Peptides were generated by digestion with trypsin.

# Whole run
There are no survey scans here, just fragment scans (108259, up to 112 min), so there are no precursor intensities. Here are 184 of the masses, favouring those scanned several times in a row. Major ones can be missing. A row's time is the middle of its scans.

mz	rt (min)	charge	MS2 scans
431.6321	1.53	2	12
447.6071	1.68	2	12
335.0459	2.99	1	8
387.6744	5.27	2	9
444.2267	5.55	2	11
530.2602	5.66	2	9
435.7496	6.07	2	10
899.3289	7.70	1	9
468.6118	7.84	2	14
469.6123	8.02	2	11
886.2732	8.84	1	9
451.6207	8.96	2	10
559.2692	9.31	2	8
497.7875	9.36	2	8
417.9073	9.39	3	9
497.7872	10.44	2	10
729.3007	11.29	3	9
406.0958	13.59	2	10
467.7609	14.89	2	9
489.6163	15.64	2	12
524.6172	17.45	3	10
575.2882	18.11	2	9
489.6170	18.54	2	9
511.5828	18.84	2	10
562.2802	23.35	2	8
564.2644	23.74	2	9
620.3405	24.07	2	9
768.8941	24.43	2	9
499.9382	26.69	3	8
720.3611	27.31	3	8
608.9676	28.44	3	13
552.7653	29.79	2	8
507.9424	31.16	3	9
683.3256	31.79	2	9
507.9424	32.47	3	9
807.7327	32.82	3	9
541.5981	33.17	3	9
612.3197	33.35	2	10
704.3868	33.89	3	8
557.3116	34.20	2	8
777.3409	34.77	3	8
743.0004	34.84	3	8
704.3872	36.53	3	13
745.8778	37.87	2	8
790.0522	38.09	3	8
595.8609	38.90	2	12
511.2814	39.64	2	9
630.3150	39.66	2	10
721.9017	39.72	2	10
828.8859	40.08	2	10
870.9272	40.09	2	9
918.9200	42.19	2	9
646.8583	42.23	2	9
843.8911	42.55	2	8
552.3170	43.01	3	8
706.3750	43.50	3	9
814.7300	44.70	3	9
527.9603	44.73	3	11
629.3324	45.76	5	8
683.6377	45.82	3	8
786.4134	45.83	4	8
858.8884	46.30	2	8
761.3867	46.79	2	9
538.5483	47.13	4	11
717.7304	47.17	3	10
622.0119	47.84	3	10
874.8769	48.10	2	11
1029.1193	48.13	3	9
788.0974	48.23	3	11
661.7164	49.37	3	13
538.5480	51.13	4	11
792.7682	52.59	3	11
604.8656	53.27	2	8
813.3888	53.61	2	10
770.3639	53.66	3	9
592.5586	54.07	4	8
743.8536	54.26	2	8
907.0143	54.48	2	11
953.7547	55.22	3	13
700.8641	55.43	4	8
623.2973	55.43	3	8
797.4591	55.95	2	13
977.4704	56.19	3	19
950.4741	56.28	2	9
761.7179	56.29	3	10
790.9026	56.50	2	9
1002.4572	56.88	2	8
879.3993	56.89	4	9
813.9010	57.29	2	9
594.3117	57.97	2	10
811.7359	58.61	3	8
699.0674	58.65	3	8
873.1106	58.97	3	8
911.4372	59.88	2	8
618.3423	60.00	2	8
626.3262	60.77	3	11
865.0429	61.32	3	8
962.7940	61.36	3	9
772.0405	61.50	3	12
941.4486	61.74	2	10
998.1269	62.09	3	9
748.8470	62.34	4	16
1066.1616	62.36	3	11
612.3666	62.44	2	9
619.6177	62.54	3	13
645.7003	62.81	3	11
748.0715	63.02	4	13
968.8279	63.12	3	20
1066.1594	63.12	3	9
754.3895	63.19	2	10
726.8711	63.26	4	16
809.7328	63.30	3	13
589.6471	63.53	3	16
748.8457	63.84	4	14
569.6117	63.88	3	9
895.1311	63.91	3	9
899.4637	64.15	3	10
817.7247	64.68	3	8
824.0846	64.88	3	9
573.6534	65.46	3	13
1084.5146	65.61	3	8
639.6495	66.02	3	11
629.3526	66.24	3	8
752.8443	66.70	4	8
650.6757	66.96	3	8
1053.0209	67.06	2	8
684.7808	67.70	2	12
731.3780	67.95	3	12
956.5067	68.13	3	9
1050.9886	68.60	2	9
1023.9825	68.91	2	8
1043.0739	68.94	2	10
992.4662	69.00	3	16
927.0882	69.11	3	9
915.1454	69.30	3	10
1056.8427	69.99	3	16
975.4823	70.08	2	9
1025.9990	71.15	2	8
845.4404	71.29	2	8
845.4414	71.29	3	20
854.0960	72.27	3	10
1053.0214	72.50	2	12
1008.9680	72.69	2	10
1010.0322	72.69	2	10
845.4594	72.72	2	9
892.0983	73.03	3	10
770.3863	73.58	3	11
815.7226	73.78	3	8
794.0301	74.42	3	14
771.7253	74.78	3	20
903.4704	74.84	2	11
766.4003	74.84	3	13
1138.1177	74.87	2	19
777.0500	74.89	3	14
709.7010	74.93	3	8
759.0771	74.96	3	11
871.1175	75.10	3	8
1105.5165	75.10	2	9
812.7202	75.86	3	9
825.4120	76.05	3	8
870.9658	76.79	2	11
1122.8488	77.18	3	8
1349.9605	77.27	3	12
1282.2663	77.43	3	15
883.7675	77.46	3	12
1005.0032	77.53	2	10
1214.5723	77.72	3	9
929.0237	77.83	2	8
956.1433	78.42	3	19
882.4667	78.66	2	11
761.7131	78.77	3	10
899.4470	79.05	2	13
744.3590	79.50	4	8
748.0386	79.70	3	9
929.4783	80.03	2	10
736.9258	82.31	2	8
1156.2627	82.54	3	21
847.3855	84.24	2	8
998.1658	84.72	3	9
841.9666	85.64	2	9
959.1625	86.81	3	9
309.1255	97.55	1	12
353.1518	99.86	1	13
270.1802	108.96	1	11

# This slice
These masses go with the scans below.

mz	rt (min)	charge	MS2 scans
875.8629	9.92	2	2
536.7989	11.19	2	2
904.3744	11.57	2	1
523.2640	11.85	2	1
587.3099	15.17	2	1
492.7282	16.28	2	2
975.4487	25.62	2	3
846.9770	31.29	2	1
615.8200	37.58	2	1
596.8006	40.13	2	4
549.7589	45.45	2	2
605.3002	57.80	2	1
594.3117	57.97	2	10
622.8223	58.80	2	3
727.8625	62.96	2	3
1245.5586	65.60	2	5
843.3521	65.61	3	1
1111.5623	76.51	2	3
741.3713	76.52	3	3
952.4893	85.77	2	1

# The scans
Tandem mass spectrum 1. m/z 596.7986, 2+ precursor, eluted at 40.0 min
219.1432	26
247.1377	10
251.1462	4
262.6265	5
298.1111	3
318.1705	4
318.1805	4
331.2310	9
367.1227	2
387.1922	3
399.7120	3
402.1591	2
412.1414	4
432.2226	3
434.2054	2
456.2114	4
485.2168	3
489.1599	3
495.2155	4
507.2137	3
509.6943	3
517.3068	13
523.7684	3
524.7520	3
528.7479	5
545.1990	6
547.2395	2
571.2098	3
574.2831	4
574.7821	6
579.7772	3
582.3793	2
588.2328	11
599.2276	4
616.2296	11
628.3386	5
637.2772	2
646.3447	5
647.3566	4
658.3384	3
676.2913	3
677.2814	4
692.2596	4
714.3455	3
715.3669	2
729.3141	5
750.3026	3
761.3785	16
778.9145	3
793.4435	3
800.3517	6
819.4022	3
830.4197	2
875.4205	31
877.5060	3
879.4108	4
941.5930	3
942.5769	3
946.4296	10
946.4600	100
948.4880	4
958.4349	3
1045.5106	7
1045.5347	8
What each peak is:
946.46 → y8
875.42 → y7
761.38 → y6
517.31 → y4
331.23 → y3
1045.53 → y9
545.20 → internal NDEW
646.34 → y5
628.34 → y5-18
318.18 → b3
958.43 → b8-17
676.29 → b6
432.22 → b4
Match: FVANDEWLAK [very strong]

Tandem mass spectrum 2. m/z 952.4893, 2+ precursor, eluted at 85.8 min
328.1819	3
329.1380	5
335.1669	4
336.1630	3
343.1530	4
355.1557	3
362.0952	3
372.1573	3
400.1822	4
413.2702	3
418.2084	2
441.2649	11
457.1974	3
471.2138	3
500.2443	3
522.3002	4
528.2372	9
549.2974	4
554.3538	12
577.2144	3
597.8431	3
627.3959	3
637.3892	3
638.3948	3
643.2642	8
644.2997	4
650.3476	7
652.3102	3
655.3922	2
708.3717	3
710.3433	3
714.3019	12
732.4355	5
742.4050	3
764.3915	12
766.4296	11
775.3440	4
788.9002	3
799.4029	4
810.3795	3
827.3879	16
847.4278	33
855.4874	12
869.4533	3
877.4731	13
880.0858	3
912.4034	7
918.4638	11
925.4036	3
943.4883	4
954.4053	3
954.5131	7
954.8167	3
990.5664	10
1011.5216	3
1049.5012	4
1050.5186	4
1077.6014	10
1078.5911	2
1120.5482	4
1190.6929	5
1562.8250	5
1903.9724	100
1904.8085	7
What each peak is:
1903.97 → prec
827.39 → b10
877.47 → y8
714.30 → b9
764.39 → y7
990.57 → y9
1077.60 → y10
528.24 → b7
643.26 → b8
650.35 → y6
1190.69 → y11
343.15 → b4
400.18 → b5
549.30 → y5
943.49 → prec-18(2+)
335.17 → y3
457.20 → b6
500.24 → a7
418.21 → y4-18
Match: AAEAGGADALSLINTLTGMK [very strong]

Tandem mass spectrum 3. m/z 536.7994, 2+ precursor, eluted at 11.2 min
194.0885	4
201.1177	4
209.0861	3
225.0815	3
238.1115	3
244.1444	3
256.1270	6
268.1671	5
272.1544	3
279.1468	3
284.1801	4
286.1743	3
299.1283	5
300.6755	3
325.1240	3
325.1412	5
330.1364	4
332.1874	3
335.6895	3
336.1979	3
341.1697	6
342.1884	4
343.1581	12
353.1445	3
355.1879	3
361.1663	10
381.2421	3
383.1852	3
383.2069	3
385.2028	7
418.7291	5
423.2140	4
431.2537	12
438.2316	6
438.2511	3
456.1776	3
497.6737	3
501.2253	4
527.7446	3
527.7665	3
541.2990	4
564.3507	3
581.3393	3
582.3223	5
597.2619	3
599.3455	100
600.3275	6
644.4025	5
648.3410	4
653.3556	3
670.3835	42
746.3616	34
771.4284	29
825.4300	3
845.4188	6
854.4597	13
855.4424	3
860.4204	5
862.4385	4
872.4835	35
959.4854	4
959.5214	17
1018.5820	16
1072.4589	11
What each peak is:
599.35 → y6
670.38 → y7
872.48 → y9
771.43 → y8
959.52 → y10
854.46 → y9-18
431.25 → y4
361.17 → internal STTA
385.20 → b4-18
582.32 → y6-17
201.12 → b2
332.19 → y3
335.69 → y7(2+)
855.44 → b9
653.36 → y7-17
Match: LSTTAPAVNKA [very strong]

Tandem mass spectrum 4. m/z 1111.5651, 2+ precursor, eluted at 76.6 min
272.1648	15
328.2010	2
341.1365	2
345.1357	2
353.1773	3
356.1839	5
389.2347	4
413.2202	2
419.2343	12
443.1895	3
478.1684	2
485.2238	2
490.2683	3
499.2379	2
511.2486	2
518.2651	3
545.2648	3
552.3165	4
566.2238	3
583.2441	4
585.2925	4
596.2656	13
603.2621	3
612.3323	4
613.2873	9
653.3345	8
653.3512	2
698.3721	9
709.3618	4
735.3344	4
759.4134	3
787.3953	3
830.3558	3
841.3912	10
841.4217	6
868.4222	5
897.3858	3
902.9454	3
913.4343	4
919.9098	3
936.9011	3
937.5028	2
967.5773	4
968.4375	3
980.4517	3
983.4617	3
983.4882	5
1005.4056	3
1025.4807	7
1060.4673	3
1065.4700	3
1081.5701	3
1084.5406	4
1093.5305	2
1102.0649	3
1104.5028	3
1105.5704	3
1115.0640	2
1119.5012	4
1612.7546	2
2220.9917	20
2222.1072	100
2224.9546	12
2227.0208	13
What each peak is:
272.16 → y2
596.27 → b7-17
419.23 → y3
841.39 → b9
613.29 → b7
653.33 → y5
1025.48 → y9
356.18 → b4
983.49 → b11
1084.54 → b12
709.36 → b8-17
585.29 → a7
490.27 → y4
485.22 → b5
Match: AANVEGAIDAATIDGSLYAFPR [strong]

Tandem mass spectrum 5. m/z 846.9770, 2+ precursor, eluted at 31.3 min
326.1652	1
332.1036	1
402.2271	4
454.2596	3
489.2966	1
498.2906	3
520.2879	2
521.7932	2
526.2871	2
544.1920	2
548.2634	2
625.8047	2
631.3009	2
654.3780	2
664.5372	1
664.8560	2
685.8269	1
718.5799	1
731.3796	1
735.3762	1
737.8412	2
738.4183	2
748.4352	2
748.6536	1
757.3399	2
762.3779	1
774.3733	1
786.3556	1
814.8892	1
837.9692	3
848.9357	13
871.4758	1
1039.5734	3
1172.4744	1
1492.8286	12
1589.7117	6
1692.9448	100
What each peak is:
1692.94 → prec
1492.83 → y15
402.23 → y4
498.29 → a5
1039.57 → y11
837.97 → prec-18(2+)
526.29 → b5
738.42 → y15-17(2+)
520.29 → y11(2+)
654.38 → b6
871.48 → y9
Match: SLPEVKPAPITSAPGTK [moderate]

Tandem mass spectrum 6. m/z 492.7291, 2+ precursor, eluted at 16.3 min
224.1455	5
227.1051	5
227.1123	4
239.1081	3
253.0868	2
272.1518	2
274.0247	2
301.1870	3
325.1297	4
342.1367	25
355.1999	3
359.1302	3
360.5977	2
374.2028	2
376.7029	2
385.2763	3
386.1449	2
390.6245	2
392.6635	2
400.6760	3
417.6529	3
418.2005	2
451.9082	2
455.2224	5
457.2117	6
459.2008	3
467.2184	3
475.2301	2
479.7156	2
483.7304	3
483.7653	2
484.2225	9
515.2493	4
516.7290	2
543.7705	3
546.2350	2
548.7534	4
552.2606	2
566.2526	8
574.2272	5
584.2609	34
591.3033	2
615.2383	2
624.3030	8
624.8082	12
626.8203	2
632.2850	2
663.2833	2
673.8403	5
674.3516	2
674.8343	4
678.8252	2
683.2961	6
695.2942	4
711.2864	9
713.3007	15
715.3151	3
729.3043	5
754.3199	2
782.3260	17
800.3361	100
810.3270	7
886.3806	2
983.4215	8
What each peak is:
800.34 → y7
584.26 → y5
342.14 → y3
782.33 → y7-18
713.30 → y6
484.22 → prec-17(2+)
566.25 → y5-18
457.21 → y8(2+)
455.22 → y4
695.29 → y6-18
227.11 → y2
459.20 → internal ISEE
400.68 → y7(2+)
483.73 → prec-18(2+)
Match: AISEELDHA [very strong]

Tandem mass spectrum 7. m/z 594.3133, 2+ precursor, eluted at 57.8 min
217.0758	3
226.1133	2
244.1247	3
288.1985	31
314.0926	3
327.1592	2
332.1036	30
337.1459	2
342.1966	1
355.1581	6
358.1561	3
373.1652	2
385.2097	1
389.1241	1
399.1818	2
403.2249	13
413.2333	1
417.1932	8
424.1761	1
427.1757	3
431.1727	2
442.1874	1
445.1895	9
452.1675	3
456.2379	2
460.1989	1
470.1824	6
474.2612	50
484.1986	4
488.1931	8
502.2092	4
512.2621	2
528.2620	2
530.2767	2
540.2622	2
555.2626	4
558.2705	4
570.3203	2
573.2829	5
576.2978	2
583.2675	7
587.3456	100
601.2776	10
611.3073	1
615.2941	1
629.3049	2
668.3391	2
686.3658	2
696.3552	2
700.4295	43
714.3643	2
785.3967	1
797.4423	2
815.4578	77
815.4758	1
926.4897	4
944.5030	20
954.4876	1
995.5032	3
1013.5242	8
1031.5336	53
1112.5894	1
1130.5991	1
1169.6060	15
What each peak is:
587.35 → y5
815.46 → y7
1031.53 → y9
474.26 → y4
700.43 → y6
288.20 → y2
332.10 → internal SED
944.50 → y8
403.22 → y3
601.28 → b6
445.19 → internal SEDI
488.19 → b5
1013.52 → b10
583.27 → b6-18
470.18 → b5-18
355.16 → b4-18
573.28 → a6
926.49 → y8-18
244.12 → b3
358.16 → internal EDI
314.09 → internal SED-18
995.50 → b10-18
431.17 → internal VSED
226.11 → b3-18
570.32 → y5-17
797.44 → y7-18
686.37 → a7
714.36 → b7
373.17 → b4
696.36 → b7-18
385.21 → y3-18
460.20 → a5
785.40 → b8
342.20 → internal DIL
1130.60 → y10
1112.59 → y10-18
413.23 → internal DILA
Match: GVSEDILADLR [very strong]

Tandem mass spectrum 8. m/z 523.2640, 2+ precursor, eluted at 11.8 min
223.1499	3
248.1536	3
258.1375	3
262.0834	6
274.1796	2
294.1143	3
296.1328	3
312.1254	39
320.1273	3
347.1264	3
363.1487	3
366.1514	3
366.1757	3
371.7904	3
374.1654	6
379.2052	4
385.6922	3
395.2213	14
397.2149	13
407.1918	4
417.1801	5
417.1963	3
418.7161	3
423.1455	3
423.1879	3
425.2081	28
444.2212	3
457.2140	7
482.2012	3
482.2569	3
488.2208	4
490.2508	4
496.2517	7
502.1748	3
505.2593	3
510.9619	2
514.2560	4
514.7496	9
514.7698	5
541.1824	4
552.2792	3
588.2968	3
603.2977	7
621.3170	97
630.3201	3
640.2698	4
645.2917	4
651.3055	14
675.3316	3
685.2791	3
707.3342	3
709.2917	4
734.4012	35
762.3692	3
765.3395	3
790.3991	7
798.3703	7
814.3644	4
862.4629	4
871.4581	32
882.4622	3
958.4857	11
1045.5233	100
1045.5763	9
What each peak is:
1045.52 → prec
621.32 → y5
312.13 → b3
734.40 → y6
871.46 → y7
425.21 → b4
651.31 → b6
395.22 → y3
397.21 → a4
958.49 → y8
514.75 → prec-17(2+)
798.37 → b7
603.30 → y5-18
374.17 → internal PEF
407.19 → b4-18
514.26 → prec-18(2+)
248.15 → y2
294.11 → b3-18
Match: SSHIPEFTK [very strong]

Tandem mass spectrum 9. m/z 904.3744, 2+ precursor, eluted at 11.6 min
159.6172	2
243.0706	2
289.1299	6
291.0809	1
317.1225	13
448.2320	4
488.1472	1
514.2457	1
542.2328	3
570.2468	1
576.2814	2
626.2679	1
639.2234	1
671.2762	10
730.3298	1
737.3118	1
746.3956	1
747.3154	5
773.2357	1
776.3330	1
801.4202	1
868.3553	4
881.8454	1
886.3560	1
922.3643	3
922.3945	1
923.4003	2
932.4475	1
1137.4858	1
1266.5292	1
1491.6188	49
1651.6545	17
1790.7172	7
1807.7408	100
What each peak is:
1807.74 → prec
1491.62 → y12
1651.65 → y13
317.12 → b2
671.28 → b5
289.13 → a2
448.23 → y3
868.36 → b7-18
542.23 → b4
576.28 → y4
922.39 → y7
737.31 → y12-18(2+)
570.25 → internal PQESQ
1266.53 → y10
886.36 → b7
1137.49 → y9
Match: [+57.0215]-VC[+57.0215]PQESQC[+57.0215]EGQC[+57.0215]IR [strong]

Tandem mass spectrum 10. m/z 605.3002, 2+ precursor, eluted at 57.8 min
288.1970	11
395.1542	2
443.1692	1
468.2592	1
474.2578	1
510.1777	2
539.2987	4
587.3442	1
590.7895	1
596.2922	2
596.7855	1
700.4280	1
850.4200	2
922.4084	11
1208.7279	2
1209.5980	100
What each peak is:
1209.60 → prec
288.20 → y2
922.41 → b9
596.29 → prec-18(2+)
395.15 → b4
510.18 → b5
596.79 → prec-17(2+)
700.43 → y6
587.34 → y5
474.26 → y4
Match: GVSEDILADLR + a sodium ion in place of a proton (+21.982 Da) (site open) [weak]

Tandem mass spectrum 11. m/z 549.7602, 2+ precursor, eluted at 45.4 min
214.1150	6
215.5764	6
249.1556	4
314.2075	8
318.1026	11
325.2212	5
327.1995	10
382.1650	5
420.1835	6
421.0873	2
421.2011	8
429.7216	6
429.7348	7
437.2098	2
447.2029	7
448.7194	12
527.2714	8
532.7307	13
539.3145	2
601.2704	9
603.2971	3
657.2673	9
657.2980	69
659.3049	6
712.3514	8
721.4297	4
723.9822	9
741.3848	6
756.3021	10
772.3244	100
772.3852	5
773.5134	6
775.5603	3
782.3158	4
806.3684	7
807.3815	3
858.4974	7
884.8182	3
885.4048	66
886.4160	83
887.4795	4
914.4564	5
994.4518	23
What each peak is:
772.32 → y6
657.30 → y5
885.40 → y7
327.20 → b3
214.12 → b2
420.18 → y3-17
437.21 → y3
Match: NVLDGYFDR [strong]

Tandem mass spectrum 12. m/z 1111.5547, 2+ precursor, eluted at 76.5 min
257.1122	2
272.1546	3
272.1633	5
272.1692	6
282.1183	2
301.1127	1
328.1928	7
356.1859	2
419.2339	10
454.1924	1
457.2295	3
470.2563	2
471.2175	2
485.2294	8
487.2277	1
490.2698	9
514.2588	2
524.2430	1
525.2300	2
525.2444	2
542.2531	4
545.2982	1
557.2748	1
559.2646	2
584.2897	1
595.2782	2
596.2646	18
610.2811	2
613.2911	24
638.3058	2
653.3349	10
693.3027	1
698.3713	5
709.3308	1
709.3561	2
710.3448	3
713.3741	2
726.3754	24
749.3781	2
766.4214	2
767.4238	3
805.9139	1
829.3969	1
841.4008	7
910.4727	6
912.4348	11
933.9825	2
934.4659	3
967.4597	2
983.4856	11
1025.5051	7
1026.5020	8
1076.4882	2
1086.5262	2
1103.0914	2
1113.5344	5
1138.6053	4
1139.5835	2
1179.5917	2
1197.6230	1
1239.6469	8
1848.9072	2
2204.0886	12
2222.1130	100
Same precursor as scan 4 and at about the same time. Shared peaks include that scan's b5, b7, b9, b11, y2, y3, y4 and y5.
What each peak is:
613.29 → b7
726.38 → b8
596.26 → b7-17
983.49 → b11
912.43 → b10
653.33 → y5
419.23 → y3
490.27 → y4
1239.65 → y11
485.23 → b5
1026.50 → y9 isotope
841.40 → b9
1025.51 → y9
272.17 → y2
910.47 → y8
542.25 → b6
1138.61 → y10
1179.59 → b13-18
1848.91 → y18-18
525.23 → b6-17
514.26 → a6
933.98 → y18(2+)
356.19 → b4
595.28 → b7-18
766.42 → y6
709.36 → b8-17
1197.62 → b13
524.24 → b6-18
Match: AANVEGAIDAATIDGSLYAFPR [very strong]

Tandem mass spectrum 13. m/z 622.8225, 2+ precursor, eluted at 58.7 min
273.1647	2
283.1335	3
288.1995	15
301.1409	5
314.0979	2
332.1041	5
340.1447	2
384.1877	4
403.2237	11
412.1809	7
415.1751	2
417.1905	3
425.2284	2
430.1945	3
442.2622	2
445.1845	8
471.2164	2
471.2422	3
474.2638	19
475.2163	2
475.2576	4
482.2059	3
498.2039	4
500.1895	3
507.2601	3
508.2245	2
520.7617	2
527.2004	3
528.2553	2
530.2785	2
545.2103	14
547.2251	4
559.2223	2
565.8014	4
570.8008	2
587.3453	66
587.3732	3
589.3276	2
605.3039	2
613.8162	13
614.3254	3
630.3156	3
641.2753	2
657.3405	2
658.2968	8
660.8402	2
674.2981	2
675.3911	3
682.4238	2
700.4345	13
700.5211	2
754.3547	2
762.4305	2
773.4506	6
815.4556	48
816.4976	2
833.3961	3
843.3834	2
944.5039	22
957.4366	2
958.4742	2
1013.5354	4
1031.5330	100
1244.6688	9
Compared with scan 7, this peptide measures about 57.02 Da heavier. Recurring here: that scan's y2, y3, y4, y5, y6, y7, y8 and y9. Moved by the same mass: scan 7's b4 to 430.19, b5 to 545.21, b6 to 658.30.
What each peak is:
1031.53 → y9
587.35 → y5
815.46 → y7
944.50 → y8
474.26 → y4
288.20 → y2
545.21 → b5
613.82 → prec-18(2+)
700.43 → y6
403.22 → y3
658.30 → b6
412.18 → b4-18
332.10 → internal SED
1013.54 → y9-18
565.80 → y10(2+)
614.33 → prec-17(2+)
527.20 → b5-18
507.26 → y9-18(2+)
283.13 → b3-18
430.19 → b4
471.24 → internal EDIL
314.10 → internal SED-18
957.44 → b9
682.42 → y6-18
Match: [+57.0215]-GVSEDILADLR [strong]

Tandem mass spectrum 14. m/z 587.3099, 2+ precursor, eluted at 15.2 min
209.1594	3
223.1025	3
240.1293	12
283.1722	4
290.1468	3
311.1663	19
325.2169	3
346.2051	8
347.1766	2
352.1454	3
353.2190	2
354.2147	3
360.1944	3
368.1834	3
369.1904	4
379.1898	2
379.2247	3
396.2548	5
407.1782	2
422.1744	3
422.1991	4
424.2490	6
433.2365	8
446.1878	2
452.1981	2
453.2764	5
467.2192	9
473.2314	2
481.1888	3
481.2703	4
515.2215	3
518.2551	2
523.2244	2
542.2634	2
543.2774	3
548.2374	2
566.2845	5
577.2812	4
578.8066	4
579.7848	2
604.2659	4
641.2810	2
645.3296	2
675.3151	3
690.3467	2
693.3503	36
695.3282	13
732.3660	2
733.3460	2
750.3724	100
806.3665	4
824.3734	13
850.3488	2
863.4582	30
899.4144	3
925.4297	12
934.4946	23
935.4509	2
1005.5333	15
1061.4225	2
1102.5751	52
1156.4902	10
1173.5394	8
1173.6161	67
What each peak is:
750.37 → y7
1173.62 → prec
1102.58 → y11
693.35 → y6
863.46 → y8
934.49 → y9
311.17 → b4
1005.53 → y10
240.13 → b3
433.24 → y4
346.21 → y3
424.25 → b5
396.25 → a5
453.28 → a6
481.27 → b6
578.81 → prec-17(2+)
283.17 → a4
543.28 → y11-17(2+)
732.37 → y7-18
733.35 → y7-17
347.18 → y6(2+)
Match: APAAIGPYSQAK [very strong]
Likely interfering peptide: SYTEEVYER/2 at m/z 588.26, with b3 352.15, y3 467.22, b4 481.19, y4 566.28, y5 695.33, y6 824.37

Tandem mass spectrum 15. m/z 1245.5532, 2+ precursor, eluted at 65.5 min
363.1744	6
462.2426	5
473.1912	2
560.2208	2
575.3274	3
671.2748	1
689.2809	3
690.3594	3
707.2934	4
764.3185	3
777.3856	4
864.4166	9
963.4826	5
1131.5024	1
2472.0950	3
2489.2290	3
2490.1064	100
What each peak is:
864.42 → y8
363.17 → y3
462.24 → y4
963.48 → y9
777.39 → y7
707.29 → b7
690.36 → y6
689.28 → b7-18
575.33 → y5
764.32 → b8
473.19 → b5
560.22 → b6
Match: AASNESFGYNEDEIVSSDIVGMR [very strong]

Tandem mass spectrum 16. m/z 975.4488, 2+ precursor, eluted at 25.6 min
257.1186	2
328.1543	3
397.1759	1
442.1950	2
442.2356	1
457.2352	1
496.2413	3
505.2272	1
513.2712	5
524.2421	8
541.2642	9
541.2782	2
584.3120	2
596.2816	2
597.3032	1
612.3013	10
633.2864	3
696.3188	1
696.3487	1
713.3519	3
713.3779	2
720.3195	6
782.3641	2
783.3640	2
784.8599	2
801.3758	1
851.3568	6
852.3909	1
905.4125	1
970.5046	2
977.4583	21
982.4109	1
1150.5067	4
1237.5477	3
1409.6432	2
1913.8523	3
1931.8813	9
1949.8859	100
What each peak is: none made
Match: no peptide assigned

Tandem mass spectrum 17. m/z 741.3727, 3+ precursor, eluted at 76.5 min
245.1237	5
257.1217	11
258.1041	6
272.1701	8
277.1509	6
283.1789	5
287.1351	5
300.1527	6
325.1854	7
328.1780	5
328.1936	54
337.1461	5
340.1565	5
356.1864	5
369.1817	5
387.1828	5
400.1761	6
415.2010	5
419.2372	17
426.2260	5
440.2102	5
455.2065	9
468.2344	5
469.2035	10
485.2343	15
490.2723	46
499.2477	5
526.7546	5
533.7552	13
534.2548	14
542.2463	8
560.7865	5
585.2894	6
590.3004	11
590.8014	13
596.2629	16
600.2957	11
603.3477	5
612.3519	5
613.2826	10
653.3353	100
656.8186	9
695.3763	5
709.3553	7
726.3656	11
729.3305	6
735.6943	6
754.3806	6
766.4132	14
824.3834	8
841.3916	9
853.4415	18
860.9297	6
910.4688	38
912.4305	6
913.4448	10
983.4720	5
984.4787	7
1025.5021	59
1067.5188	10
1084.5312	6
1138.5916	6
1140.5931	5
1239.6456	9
Same neutral mass as scan 12, in a different charge state and at about the same time. Recurring here: scan 12's y3, y4, y5, y6, y8, y9, y10 and y11.
What each peak is:
653.34 → y5
1025.50 → y9
328.19 → a4
490.27 → y4
910.47 → y8
853.44 → y7
419.24 → y3
596.26 → b7-17
485.23 → b5
766.41 → y6
257.12 → b3
726.37 → b8
613.28 → b7
1067.52 → b12-17
841.39 → b9
1239.65 → y11
542.25 → b6
824.38 → b9-17
272.17 → y2
709.36 → b8-17
1138.59 → y10
585.29 → a7
300.15 → internal AID
912.43 → b10
860.93 → y17-17(2+)
400.18 → internal NVEG
735.69 → prec-17(3+)
277.15 → internal LY
258.10 → internal EGA
1084.53 → b12
245.12 → internal FP
356.19 → b4
387.18 → internal TIDG
560.79 → y10-18(2+)
983.47 → b11
Match: AANVEGAIDAATIDGSLYAFPR [very strong]

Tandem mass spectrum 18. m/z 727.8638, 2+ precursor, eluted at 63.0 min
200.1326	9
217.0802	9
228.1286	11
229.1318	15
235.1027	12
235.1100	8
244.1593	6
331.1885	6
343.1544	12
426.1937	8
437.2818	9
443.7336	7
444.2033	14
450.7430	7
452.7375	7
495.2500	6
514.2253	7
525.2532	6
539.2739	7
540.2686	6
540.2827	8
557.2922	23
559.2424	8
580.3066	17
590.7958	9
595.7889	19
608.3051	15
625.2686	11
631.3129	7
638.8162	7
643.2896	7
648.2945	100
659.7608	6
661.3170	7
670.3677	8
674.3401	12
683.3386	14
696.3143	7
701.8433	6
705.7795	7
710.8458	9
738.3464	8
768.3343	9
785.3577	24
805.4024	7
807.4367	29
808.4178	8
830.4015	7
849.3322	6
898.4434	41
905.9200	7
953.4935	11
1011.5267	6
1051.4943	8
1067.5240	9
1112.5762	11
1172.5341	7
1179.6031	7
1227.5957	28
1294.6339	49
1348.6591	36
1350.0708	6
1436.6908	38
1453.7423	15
What each peak is:
648.29 → y6
1294.63 → b11
898.44 → y8
1348.66 → b12-17
807.44 → b7
1227.60 → y11
785.36 → y7
557.29 → b5
683.34 → b12(2+)
444.20 → b4
343.15 → b3
674.34 → b12-18(2+)
228.13 → b2
1112.58 → y10
217.08 → internal DT
768.33 → y7-17
426.19 → b4-18
670.37 → b6
539.27 → b5-18
638.82 → b11-18(2+)
452.74 → b8(2+)
443.73 → b8-18(2+)
1179.60 → b10
1011.53 → y9
540.27 → b5-17
Match: NLDTLLHPQFDAA [very strong]

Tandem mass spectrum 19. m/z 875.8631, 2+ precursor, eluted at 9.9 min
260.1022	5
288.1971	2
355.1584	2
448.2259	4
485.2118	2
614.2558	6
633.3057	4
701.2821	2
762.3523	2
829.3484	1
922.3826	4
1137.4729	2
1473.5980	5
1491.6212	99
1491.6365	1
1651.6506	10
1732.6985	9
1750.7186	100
Against scan 9, this peptide measures about 57.02 Da lighter. The peaks in common include scan 9's y3, y7, y9, y12 and y13. Moved by the same mass: that scan's b2 to 260.10, b4 to 485.21, b5 to 614.26, b7 to 829.35.
What each peak is:
1750.72 → prec
1651.65 → y13
614.26 → b5
260.10 → b2
1473.60 → y12-18
448.23 → y3
633.31 → y5
922.38 → y7
1137.47 → y9
485.21 → b4
762.35 → y6
701.28 → b6
288.20 → y2
829.35 → b7
1491.64 → y12
Match: VC[+57.0215]PQESQC[+57.0215]EGQC[+57.0215]IR [very strong]

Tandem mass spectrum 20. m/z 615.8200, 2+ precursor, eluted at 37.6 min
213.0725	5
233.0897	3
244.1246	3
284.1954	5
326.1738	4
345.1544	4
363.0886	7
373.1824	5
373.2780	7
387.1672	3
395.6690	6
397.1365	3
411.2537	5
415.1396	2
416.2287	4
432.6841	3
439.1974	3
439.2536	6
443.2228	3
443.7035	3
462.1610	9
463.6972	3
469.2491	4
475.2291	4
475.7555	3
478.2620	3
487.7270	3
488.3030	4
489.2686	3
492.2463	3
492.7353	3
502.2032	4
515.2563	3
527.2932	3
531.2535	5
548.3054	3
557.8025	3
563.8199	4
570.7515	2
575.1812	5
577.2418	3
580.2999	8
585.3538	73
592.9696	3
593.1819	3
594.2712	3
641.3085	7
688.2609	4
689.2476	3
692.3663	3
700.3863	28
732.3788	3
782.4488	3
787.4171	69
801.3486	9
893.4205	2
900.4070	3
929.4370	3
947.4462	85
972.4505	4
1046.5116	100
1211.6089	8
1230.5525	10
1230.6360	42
What each peak is:
1046.51 → y9
947.45 → y8
585.35 → y5
787.42 → y7
1230.64 → prec
700.39 → y6
462.16 → internal VC[+57.0215]SD
580.30 → y10(2+)
373.28 → y3
439.25 → internal PDLI
284.20 → b3
531.25 → b5
488.30 → y4
929.44 → y8-18
415.14 → internal SDPD
Match: ALVC[+57.0215]SDPDLIK [very strong]

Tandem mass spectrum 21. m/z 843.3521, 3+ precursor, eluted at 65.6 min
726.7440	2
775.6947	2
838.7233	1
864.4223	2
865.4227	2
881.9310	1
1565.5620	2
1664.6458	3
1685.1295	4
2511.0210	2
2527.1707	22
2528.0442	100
What each peak is:
2528.04 → prec
1664.65 → b15
864.42 → y8
865.42 → y8 isotope
1565.56 → b14
Match: AASNESFGYNEDEIVSSDIVGMR + a calcium ion in place of two protons (+37.947 Da) (site open) [weak]

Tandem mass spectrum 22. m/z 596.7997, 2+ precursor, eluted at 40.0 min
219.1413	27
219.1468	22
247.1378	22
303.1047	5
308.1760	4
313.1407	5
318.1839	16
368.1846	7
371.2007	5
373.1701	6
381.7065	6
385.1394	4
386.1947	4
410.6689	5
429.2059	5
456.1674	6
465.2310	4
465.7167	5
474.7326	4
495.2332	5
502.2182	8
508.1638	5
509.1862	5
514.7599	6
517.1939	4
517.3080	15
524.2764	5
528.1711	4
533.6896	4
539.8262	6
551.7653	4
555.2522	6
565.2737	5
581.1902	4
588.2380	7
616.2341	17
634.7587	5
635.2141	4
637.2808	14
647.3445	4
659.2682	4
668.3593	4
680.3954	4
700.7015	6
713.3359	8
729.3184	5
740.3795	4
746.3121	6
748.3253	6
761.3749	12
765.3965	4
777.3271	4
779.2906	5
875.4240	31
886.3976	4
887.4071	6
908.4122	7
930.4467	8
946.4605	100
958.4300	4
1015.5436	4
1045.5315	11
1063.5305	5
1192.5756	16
The same precursor as scan 1 and at about the same time. Shared peaks include scan 1's b3, y4, y6, y7, y8 and y9.
What each peak is:
946.46 → y8
875.42 → y7
219.15 → a2
318.18 → b3
517.31 → y4
761.37 → y6
1045.53 → y9
514.76 → y9-17(2+)
429.21 → y7-18(2+)
659.27 → b6-17
465.23 → y8-17(2+)
958.43 → b8-17
Match: FVANDEWLAK [very strong]

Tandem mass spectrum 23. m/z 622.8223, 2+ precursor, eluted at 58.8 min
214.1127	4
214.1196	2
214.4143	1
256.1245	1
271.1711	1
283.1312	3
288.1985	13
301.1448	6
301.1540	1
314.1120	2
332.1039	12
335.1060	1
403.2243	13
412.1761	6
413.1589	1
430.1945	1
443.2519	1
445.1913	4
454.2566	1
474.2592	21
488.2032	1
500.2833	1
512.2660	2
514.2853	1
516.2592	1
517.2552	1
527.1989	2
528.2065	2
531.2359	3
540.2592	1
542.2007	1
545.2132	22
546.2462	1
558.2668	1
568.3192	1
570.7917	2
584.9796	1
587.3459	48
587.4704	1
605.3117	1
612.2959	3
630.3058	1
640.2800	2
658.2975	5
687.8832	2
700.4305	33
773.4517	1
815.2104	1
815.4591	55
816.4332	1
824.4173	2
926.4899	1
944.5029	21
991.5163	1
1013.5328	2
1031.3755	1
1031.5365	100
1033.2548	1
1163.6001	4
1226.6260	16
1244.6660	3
The same precursor as scan 13 and at about the same time. Shared peaks include scan 13's y2, y3, y4, y5, y6, y7, y8 and y9.
What each peak is:
1031.54 → y9
815.46 → y7
587.35 → y5
700.43 → y6
545.21 → b5
944.50 → y8
474.26 → y4
403.22 → y3
288.20 → y2
332.10 → internal SED
412.18 → b4-18
658.30 → b6
445.19 → internal SEDI
214.12 → b2
824.42 → b8-18
1013.53 → y9-18
527.20 → b5-18
640.28 → b6-18
430.19 → b4
516.26 → y9(2+)
271.17 → y2-17
301.15 → b3
630.31 → a6
926.49 → y8-18
Match: [+57.0215]-GVSEDILADLR [moderate]

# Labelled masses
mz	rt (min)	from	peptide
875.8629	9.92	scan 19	VC[+57.0215]PQESQC[+57.0215]EGQC[+57.0215]IR
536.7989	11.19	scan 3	LSTTAPAVNKA
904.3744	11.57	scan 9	[+57.0215]-VC[+57.0215]PQESQC[+57.0215]EGQC[+57.0215]IR
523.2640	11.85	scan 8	SSHIPEFTK
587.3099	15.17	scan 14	APAAIGPYSQAK
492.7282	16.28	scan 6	AISEELDHA
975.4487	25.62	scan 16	not assigned
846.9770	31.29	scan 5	SLPEVKPAPITSAPGTK (uncertain)
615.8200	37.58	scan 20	ALVC[+57.0215]SDPDLIK
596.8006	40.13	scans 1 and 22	FVANDEWLAK
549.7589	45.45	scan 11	NVLDGYFDR
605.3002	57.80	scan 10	GVSEDILADLR, carrying a sodium ion in place of a proton (+21.982 Da) at an undetermined site (only a guess)
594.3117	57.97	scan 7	GVSEDILADLR
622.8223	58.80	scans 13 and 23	[+57.0215]-GVSEDILADLR
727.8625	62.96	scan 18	NLDTLLHPQFDAA
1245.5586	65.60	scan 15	AASNESFGYNEDEIVSSDIVGMR
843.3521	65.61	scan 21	AASNESFGYNEDEIVSSDIVGMR with a calcium ion in place of two protons (+37.947 Da) (unlocalised) (only a guess)
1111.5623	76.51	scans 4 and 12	AANVEGAIDAATIDGSLYAFPR
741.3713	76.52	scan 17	AANVEGAIDAATIDGSLYAFPR
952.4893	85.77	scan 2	AAEAGGADALSLINTLTGMK